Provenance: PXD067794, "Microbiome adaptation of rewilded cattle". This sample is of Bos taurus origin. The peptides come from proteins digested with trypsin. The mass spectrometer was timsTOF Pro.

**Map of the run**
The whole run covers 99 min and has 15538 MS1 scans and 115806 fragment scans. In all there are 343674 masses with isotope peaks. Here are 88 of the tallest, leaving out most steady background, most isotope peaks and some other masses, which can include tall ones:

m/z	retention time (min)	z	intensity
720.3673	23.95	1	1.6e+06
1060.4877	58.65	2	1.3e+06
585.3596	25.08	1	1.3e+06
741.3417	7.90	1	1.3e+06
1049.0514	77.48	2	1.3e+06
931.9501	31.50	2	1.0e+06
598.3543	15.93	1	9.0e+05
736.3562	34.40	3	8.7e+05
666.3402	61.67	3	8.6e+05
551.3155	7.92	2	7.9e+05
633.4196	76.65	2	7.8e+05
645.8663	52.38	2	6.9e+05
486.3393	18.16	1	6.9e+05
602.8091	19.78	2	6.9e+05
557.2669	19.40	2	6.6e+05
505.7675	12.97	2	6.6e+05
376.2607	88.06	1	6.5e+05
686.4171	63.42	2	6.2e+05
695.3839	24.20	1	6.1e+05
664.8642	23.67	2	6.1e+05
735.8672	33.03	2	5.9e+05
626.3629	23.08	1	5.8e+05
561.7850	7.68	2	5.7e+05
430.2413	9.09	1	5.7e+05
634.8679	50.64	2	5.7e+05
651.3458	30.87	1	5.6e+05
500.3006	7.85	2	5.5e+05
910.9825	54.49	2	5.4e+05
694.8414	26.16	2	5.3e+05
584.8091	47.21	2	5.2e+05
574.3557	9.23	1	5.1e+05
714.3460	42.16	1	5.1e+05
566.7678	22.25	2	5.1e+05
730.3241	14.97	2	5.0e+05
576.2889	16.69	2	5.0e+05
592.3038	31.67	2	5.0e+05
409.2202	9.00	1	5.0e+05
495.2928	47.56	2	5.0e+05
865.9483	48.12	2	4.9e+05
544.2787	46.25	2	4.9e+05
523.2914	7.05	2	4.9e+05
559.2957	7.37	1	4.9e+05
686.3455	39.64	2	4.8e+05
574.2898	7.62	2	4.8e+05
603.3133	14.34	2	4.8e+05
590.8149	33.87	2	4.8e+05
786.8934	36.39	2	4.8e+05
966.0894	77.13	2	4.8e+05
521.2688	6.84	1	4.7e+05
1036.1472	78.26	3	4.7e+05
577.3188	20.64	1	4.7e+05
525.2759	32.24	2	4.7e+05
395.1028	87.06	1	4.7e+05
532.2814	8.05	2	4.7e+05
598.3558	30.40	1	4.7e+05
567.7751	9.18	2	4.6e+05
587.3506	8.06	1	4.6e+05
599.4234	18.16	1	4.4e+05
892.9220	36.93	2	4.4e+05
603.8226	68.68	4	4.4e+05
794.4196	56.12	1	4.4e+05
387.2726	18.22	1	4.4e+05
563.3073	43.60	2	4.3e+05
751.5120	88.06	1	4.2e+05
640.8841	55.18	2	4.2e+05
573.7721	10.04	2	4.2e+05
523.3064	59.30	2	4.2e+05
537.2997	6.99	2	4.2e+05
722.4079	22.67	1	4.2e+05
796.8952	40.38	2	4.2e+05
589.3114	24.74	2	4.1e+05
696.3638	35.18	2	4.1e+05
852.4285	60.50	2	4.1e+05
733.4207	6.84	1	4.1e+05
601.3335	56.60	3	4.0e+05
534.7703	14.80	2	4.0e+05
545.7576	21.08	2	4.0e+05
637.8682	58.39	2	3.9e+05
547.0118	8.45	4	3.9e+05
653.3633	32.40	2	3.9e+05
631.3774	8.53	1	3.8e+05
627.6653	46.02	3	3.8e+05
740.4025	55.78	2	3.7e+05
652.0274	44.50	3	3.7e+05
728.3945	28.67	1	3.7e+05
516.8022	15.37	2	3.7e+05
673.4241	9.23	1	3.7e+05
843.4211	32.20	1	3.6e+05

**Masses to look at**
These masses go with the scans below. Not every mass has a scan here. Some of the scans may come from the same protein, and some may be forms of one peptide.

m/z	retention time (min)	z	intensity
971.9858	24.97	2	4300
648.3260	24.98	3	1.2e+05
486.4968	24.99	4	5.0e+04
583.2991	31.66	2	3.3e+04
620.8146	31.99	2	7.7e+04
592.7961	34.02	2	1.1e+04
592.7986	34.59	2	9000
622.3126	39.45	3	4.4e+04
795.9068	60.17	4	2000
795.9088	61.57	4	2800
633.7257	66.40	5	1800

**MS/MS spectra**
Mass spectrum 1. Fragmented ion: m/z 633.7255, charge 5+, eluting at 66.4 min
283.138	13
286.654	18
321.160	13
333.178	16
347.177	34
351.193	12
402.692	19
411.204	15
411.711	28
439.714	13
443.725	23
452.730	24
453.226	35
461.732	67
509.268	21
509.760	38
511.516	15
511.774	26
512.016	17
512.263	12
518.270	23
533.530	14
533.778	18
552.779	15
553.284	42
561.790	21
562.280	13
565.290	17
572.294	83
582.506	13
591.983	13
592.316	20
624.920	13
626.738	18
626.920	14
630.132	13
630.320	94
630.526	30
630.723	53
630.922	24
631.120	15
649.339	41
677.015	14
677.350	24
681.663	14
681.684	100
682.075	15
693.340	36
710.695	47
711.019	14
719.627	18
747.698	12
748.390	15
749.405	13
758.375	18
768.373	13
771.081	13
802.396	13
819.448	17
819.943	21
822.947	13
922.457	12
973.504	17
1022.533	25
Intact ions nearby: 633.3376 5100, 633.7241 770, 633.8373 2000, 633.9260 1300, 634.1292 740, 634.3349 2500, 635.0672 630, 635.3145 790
Matched peaks: y4 (572.294) | y4²⁺ (286.654) | y5 +W (758.375) | y6²⁺ +Q (443.725) | y12²⁺ (822.947) | y13³⁺ +E (591.983) | y14³⁺ +D (630.320) | y15²⁺ +G (973.504) | y15³⁺ (649.339) | y16³⁺ +P (681.684) | y17³⁺ +S (710.695) | y18³⁺ +L (748.390) | b3 +GHR (351.193) | b5 +DV (565.290) | b6 +Q (693.340) | b6²⁺ (347.177) | b7²⁺ +Q (411.204) | b8 +T (922.457) | b8²⁺ (461.732) | b9²⁺ +L (518.270) | b10²⁺ +S (561.790) | y2-NH3 (321.160) | b3-H2O (333.178) | b7-NH3²⁺ (402.692) | b8-H2O²⁺ (452.730) | b9-H2O²⁺ (509.268) | b9-NH3²⁺ (509.760) | b10-H2O²⁺ (552.779) | b10-NH3²⁺ (553.284) | p-H2O⁵⁺ (630.132) | y13³⁺ isotope (592.316)
Putative IDs:
1. GHRDVQQTLSPGDELYKIIQQWPHYR, confident

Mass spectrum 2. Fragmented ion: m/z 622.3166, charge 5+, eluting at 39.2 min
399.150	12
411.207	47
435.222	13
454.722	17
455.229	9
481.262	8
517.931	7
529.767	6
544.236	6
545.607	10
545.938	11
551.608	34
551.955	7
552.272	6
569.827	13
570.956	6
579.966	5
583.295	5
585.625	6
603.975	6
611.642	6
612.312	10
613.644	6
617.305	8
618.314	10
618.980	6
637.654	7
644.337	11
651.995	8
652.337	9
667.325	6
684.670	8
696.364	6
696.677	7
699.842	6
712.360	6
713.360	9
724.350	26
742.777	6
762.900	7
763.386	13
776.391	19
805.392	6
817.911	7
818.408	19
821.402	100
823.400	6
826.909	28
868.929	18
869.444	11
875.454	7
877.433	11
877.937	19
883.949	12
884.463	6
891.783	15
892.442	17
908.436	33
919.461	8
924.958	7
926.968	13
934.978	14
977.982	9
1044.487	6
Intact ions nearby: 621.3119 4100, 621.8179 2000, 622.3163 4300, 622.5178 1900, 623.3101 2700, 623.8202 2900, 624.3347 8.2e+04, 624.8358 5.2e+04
Matched peaks: y5 (667.325) | y6 +G (724.350) | y7 +P (821.402) | y7²⁺ (411.207) | y8 +S (908.436) | y8²⁺ (454.722) | y23³⁺ (891.783) | b4 (435.222) | b10²⁺ (583.295) | y11-NH3²⁺ (617.305) | int. PGDE (399.150)
Putative IDs:
1. GYLTPNYEVKGHRDVQQTLSPGDELYK, tentative

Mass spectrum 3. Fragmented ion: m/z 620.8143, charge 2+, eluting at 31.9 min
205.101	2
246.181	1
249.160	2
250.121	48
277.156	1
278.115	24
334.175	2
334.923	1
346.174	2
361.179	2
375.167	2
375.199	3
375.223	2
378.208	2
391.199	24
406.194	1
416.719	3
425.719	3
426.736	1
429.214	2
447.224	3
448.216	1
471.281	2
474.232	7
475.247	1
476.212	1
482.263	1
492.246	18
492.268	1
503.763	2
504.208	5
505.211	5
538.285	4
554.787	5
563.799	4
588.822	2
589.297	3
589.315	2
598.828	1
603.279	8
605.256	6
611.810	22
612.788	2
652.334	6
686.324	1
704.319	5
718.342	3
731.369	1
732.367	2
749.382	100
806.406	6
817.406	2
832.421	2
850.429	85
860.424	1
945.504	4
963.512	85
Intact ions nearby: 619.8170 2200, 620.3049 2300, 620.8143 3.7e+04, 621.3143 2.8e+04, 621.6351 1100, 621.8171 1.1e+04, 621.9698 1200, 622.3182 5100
Matched peaks: y2 +VK (246.181) | y3 +E (375.223) | y4 +Y (538.285) | y5 +N (652.334) | y6 +P (749.382) | y6²⁺ (375.199) | y7 +T (850.429) | y7²⁺ (425.719) | y8 +L (963.512) | y8²⁺ (482.263) | y9²⁺ +Y (563.799) | b2 +[+57.0215]-GY (278.115) | b3 +L (391.199) | b4 +T (492.246) | b5 +P (589.297) | y6-H2O (731.369) | y6-NH3 (732.367) | y7-H2O (832.421) | y7-H2O²⁺ (416.719) | y8-H2O (945.504) | y9-H2O²⁺ (554.787) | b4-H2O (474.232) | b6-NH3 (686.324) | a2 (250.121) | p-H2O²⁺ (611.810) | int. YL-CO (249.160) | int. YL (277.156) | int. PNY (375.167) | int. TPNY (476.212) | int. PNYE (504.208) | int. PNYEV (603.279)
Putative IDs:
1. [+57.0215]-GYLTPNYEVK, fairly confident

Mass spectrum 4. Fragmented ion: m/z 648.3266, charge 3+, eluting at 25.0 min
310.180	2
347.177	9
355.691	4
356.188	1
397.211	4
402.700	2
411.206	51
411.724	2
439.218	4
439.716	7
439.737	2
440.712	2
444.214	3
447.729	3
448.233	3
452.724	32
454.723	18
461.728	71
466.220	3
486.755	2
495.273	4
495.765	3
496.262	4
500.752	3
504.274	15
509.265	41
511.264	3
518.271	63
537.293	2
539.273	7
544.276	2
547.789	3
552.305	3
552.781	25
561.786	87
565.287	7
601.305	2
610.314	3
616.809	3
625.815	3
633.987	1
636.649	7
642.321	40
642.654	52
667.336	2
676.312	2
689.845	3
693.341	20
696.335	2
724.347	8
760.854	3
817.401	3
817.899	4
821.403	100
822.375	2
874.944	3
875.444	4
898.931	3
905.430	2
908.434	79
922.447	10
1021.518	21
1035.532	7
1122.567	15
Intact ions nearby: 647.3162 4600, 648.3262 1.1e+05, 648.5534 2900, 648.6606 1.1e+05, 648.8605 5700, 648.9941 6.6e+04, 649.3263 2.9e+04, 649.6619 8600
Against scan 1, this peptide measures about 1221.63 Da lighter. Recurring here: scan 1's b5, b6, b6²⁺, b7²⁺, b8, b8²⁺, b9²⁺ and b10²⁺.
Matched peaks: y2 +YK (310.180) | y4 +EL (552.305) | y5 +D (667.336) | y6 +G (724.347) | y8 +SP (908.434) | y8²⁺ (454.723) | y9 +L (1021.518) | y9²⁺ (511.264) | y11²⁺ +QT (625.815) | y12²⁺ +Q (689.845) | y15²⁺ +RDV (874.944) | b4 (466.220) | b5 +V (565.287) | b6 +Q (693.341) | b6²⁺ (347.177) | b7 +Q (821.403) | b7²⁺ (411.206) | b8 +T (922.447) | b8²⁺ (461.728) | b9 +L (1035.532) | b9²⁺ (518.271) | b10 +S (1122.567) | b10²⁺ (561.786) | b11²⁺ +P (610.314) | b13²⁺ +GD (696.335) | b14²⁺ +E (760.854) | b15²⁺ +L (817.401) | b16²⁺ +Y (898.931) | y7-NH3²⁺ (402.700) | y11-H2O²⁺ (616.809) | b6-NH3 (676.312) | b8-NH3 (905.430) | b8-H2O²⁺ (452.724) | b9-H2O²⁺ (509.265) | b10-H2O²⁺ (552.781) | b11-H2O²⁺ (601.305) | a5 (537.293) | p-H2O³⁺ (642.321) | p-NH3³⁺ (642.654) | b15²⁺ isotope (817.899) | y15²⁺ isotope (875.444)
Putative IDs:
1. GHRDVQQTLSPGDELYK, confident

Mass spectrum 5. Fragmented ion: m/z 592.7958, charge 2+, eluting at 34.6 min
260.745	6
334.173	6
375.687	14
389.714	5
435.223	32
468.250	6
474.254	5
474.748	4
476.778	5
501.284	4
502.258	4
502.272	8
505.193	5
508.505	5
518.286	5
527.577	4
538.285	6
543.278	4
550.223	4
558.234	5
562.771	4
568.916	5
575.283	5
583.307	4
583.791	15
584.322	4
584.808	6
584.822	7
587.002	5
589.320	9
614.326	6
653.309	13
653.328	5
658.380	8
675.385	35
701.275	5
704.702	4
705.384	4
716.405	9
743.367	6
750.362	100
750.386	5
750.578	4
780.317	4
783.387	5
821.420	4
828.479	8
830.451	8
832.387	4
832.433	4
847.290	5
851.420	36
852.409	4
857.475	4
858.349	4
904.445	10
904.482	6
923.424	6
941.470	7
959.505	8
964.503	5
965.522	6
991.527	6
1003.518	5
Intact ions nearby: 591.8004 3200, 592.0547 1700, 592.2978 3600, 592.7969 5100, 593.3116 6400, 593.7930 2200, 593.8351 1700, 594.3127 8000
Matched peaks: y4 (538.285) | y5 +N[+0.9840] (653.309) | y6 +P (750.362) | y6²⁺ (375.687) | y7 +T (851.420) | y8 +L (964.503) | b3 +GYL (334.173) | b4 +T (435.223) | p-H2O²⁺ (583.791) | int. PN[+0.9840]YE (505.193)
Putative IDs:
1. GYLTPN[+0.9840]YEVK, confident

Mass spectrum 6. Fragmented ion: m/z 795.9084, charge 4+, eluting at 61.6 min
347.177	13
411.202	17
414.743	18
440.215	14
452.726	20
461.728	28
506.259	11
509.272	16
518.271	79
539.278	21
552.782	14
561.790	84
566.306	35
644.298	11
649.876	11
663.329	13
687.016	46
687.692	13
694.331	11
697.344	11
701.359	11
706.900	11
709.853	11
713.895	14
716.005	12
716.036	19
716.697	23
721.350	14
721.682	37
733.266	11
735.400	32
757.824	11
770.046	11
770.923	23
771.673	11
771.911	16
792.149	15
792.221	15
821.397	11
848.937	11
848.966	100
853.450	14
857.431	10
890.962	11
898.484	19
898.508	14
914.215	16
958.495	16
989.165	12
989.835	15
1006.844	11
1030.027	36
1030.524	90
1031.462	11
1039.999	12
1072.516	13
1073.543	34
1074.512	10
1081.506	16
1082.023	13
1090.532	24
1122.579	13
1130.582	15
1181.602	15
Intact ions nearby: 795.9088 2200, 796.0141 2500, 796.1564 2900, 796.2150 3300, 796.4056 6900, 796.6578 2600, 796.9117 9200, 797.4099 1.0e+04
Matched peaks: no assignments
Putative IDs: no confident match

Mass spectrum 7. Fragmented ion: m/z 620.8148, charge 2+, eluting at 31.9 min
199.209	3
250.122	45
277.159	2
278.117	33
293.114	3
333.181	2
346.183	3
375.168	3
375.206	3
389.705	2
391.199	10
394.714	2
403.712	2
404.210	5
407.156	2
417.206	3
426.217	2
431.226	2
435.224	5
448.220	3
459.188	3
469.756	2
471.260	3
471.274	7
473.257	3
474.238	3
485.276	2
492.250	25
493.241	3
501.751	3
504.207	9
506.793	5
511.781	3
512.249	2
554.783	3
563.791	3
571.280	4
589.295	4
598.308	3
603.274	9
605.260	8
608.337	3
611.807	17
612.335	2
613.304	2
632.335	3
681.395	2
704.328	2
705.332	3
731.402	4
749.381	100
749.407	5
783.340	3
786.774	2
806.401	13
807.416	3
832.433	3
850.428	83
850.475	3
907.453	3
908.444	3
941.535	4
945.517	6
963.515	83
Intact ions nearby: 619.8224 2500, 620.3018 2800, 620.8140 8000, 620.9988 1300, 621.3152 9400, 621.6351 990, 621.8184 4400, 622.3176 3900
The same precursor as scan 3 and at about the same time. The peaks in common include scan 3's b2, b3, b4, b5, y6, y7, y8 and y9²⁺.
Matched peaks: y6 (749.381) | y7 +T (850.428) | y8 +L (963.515) | y9²⁺ +Y (563.791) | b2 +[+57.0215]-GY (278.117) | b3 +L (391.199) | b4 +T (492.250) | b5 +P (589.295) | y7-H2O (832.433) | y7-NH3²⁺ (417.206) | y8-H2O (945.517) | y8-H2O²⁺ (473.257) | y9-H2O²⁺ (554.783) | b4-H2O (474.238) | b5-H2O (571.280) | a2 (250.122) | p-H2O²⁺ (611.807) | int. YE (293.114) | int. PNY (375.168) | int. NYE (407.156) | int. PNYE (504.207) | int. PNYEV (603.274)
Putative IDs:
1. [+57.0215]-GYLTPNYEVK, fairly confident

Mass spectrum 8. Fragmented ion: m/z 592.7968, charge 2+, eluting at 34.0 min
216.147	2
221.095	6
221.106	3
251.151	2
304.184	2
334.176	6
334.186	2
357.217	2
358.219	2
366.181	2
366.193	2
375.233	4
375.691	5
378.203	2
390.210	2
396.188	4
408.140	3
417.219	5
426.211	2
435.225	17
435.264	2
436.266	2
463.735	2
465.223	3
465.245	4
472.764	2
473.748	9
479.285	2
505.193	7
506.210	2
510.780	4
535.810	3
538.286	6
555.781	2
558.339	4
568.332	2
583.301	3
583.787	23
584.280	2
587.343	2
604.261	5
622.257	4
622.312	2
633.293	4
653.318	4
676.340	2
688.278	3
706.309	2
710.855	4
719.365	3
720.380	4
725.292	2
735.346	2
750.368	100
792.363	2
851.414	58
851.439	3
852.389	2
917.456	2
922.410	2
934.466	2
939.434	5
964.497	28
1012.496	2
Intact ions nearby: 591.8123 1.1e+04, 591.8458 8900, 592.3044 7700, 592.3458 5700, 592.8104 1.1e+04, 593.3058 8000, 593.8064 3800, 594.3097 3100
The same precursor as scan 5. Recurring here: that scan's b3, b4, y4, y5, y6, y6²⁺, y7 and y8.
Matched peaks: y4 (538.286) | y5 +N[+0.9840] (653.318) | y6 +P (750.368) | y6²⁺ (375.691) | y7 +T (851.414) | y7²⁺ (426.211) | y8 +L (964.497) | b2 +GY (221.095) | b3 +L (334.176) | b4 +T (435.225) | y3-H2O (357.217) | y8-H2O²⁺ (473.748) | y9-NH3²⁺ (555.781) | b4-H2O (417.219) | b7-H2O (792.363) | p-H2O²⁺ (583.787) | p-NH3²⁺ (584.280) | int. YLT (378.203) | int. N[+0.9840]YE (408.140) | int. PN[+0.9840]YE (505.193) | int. PN[+0.9840]YEV (604.261)
Putative IDs:
1. GYLTPN[+0.9840]YEVK, confident

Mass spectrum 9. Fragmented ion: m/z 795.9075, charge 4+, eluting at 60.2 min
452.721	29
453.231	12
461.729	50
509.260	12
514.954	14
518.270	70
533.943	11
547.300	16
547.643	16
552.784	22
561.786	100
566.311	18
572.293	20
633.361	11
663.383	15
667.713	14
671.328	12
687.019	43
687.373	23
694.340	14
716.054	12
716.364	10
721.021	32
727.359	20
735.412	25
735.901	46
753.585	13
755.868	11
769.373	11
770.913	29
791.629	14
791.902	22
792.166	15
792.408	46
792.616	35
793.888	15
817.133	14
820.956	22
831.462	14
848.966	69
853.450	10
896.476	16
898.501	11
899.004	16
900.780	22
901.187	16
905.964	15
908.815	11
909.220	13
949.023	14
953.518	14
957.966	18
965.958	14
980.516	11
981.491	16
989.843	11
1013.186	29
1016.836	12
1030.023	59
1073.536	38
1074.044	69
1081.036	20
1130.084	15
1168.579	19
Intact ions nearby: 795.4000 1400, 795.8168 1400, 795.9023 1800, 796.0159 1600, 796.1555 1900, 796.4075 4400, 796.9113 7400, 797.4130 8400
Matched peaks: y4 (572.293) | y15²⁺ (981.491) | y16²⁺ +P (1030.023) | y16³⁺ (687.019) | y17²⁺ +S (1073.536) | y18²⁺ +L (1130.084) | b8²⁺ (461.729) | b9²⁺ +L (518.270) | b10²⁺ +S (561.786) | b8-H2O²⁺ (452.721) | b9-H2O²⁺ (509.260) | b10-H2O²⁺ (552.784) | y17²⁺ isotope (1074.044)
Putative IDs:
1. GHRDVQQTLSPGDELYKIIQQW[+15.9949]PHYR, doubtful
2. GHRDVQQTLSP[+15.9949]GDELYKIIQQWPHYR, doubtful
The site of the modification is ambiguous.

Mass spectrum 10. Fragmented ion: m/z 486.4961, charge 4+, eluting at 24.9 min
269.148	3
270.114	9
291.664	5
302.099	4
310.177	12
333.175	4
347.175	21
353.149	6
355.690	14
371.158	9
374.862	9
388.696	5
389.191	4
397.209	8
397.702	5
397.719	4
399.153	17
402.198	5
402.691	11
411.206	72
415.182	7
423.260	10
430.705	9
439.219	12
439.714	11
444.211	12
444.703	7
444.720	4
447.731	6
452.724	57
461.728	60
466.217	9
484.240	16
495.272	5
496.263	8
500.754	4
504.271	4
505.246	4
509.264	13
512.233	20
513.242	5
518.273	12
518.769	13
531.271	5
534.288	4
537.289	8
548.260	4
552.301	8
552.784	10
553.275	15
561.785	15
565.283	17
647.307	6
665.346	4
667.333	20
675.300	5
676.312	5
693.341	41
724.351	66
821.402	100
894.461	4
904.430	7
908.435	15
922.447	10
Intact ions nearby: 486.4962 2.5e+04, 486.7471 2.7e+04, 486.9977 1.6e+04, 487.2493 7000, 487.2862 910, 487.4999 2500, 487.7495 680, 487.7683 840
The same neutral mass as scan 4, in a different charge state and at about the same time. Recurring here: scan 4's b8²⁺, b9²⁺, b10²⁺, y2, y4, y5, y6 and y8.
Matched peaks: y2 +YK (310.177) | y3 +L (423.260) | y4 +E (552.301) | y5 +D (667.333) | y6 +G (724.351) | y8 +SP (908.435) | b4 (466.217) | b5 +V (565.283) | b6 +Q (693.341) | b6²⁺ (347.175) | b7 +Q (821.402) | b7²⁺ (411.206) | b8 +T (922.447) | b8²⁺ (461.728) | b9²⁺ +L (518.273) | b10²⁺ +S (561.785) | b10³⁺ (374.862) | y4-H2O (534.288) | b3-H2O (333.175) | b5-NH3 (548.260) | b6-NH3 (676.312) | b7-H2O²⁺ (402.198) | b7-NH3²⁺ (402.691) | b8-H2O (904.430) | b8-H2O²⁺ (452.724) | b9-H2O²⁺ (509.264) | b10-H2O²⁺ (552.784) | b10-NH3²⁺ (553.275) | a5 (537.289) | a6 (665.346) | int. GDE (302.099) | int. PGDE (399.153) | int. GDEL (415.182) | int. PGDEL (512.233) | int. PGDELY (675.300)
Putative IDs:
1. GHRDVQQTLSPGDELYK, confident

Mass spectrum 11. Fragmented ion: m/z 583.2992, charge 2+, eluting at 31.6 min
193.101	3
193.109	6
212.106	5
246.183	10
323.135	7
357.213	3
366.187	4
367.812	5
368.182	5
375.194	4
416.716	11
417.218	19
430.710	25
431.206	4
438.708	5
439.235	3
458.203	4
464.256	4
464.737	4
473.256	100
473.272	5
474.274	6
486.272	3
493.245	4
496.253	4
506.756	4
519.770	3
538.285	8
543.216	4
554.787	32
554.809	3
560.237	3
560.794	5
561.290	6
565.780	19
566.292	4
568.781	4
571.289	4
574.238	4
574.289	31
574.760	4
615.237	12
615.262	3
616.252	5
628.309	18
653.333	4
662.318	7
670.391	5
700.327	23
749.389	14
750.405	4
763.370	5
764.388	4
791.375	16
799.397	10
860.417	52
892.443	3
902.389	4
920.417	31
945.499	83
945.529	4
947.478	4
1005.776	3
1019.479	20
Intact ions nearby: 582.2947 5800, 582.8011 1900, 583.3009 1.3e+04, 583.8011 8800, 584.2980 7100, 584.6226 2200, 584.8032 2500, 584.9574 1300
Against scan 8, this peptide measures about 19.00 Da lighter. Shared peaks include that scan's y4. Shifted by that mass, divided by the ion's charge: scan 8's y7²⁺ to 416.716, y8 to 945.499.
Matched peaks: y2 +VK (246.183) | y4 +YE (538.285) | y6 +PN (749.389) | y6²⁺ (375.194) | y7²⁺ +T[-18.0106] (416.716) | y8 +L (945.499) | y8²⁺ (473.256) | y9²⁺ +Y (554.787) | b4 (417.218) | b6 +PN (628.309) | b7 +Y (791.375) | b8 +E (920.417) | b9 +V (1019.479) | y3-H2O (357.213) | y6-H2O²⁺ (366.187) | y8-H2O²⁺ (464.256) | y8-NH3²⁺ (464.737) | b5-H2O (496.253) | b8-H2O (902.389) | p-H2O²⁺ (574.289) | int. T[-18.0106]PNY (458.203)
Putative IDs:
1. GYLT[-18.0106]PNYEVK, fairly confident

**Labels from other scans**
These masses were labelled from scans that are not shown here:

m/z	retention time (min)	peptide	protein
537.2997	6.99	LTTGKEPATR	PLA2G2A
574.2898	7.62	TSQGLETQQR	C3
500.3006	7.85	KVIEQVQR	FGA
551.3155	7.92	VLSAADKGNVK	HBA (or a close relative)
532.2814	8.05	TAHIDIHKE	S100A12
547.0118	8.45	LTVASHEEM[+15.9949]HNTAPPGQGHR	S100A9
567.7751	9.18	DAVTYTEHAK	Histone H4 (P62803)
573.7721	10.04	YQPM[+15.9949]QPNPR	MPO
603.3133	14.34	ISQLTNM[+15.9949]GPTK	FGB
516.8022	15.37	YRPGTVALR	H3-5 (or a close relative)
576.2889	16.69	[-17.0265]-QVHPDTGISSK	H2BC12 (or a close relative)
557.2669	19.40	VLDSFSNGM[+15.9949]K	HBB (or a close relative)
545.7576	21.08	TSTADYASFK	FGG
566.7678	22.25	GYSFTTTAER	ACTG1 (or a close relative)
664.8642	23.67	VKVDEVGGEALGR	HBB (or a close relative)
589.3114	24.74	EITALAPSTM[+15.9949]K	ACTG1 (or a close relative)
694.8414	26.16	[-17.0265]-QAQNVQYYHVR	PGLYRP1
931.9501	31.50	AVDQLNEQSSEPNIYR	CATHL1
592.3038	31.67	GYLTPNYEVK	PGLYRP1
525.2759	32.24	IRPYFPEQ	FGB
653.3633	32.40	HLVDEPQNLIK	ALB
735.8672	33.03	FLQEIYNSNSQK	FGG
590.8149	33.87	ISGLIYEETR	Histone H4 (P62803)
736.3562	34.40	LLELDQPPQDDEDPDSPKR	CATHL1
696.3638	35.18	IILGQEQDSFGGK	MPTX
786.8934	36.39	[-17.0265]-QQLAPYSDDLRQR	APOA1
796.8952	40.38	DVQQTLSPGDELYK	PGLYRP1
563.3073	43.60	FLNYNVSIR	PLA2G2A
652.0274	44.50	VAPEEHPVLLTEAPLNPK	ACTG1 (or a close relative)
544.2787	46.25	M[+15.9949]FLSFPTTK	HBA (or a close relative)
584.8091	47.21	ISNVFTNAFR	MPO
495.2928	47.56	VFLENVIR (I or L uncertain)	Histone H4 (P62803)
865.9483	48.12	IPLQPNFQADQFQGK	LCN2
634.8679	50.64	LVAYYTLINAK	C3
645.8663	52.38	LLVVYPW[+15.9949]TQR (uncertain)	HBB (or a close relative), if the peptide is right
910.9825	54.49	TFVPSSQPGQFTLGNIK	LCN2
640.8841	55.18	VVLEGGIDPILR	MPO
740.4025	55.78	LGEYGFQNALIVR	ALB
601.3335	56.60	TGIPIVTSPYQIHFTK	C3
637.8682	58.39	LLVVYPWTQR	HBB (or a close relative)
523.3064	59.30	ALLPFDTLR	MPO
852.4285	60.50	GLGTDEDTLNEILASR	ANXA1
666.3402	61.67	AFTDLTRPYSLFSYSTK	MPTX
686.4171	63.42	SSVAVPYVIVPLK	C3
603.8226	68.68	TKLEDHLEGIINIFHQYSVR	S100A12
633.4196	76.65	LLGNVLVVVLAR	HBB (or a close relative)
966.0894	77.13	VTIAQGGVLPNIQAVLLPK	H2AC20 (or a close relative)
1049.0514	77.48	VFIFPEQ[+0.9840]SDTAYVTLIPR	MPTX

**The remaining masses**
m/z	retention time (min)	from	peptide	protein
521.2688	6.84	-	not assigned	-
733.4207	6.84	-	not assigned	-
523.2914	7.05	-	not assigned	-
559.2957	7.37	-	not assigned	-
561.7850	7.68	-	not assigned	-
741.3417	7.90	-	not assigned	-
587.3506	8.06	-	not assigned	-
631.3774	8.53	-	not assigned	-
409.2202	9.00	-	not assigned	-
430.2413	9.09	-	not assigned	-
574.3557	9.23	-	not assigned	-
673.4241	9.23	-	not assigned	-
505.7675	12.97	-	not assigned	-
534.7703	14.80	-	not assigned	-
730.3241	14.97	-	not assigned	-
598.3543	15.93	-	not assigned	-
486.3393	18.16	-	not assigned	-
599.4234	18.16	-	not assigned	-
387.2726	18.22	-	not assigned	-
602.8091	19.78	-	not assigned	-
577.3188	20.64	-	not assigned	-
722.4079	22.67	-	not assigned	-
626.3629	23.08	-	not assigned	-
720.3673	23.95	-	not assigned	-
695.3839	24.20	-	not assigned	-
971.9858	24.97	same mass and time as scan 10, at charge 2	GHRDVQQTLSPGDELYK	PGLYRP1
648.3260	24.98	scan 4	GHRDVQQTLSPGDELYK	PGLYRP1
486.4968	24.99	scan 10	GHRDVQQTLSPGDELYK	PGLYRP1
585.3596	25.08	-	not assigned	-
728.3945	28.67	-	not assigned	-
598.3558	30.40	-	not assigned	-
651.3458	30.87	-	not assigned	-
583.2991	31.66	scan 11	GYLT[-18.0106]PNYEVK	PGLYRP1
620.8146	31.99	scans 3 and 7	[+57.0215]-GYLTPNYEVK	PGLYRP1
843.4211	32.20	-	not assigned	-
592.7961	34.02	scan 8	GYLTPN[+0.9840]YEVK	PGLYRP1
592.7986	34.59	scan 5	GYLTPN[+0.9840]YEVK	PGLYRP1
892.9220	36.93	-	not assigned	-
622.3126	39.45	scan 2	GYLTPNYEVKGHRDVQQTLSPGDELYK (uncertain)	PGLYRP1, if the peptide is right
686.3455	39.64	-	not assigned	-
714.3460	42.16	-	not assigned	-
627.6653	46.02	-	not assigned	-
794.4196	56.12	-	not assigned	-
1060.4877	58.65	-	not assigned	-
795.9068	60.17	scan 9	GHRDVQQTLSPGDELYKIIQQW[+15.9949]PHYR (only a guess)	PGLYRP1, if the peptide is right
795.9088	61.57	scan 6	not assigned	-
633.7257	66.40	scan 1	GHRDVQQTLSPGDELYKIIQQWPHYR	PGLYRP1
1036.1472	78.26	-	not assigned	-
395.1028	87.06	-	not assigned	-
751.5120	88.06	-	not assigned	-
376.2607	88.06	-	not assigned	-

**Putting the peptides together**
- Scans 1, 3, 4, 5, 7, 8, 10 and 11: 3 peptides of Peptidoglycan recognition protein 1 (PGLYRP1, Q8SPP7). These scans cover residues 153-188 of its 190 residues. Scans 2 and 9 may belong here too.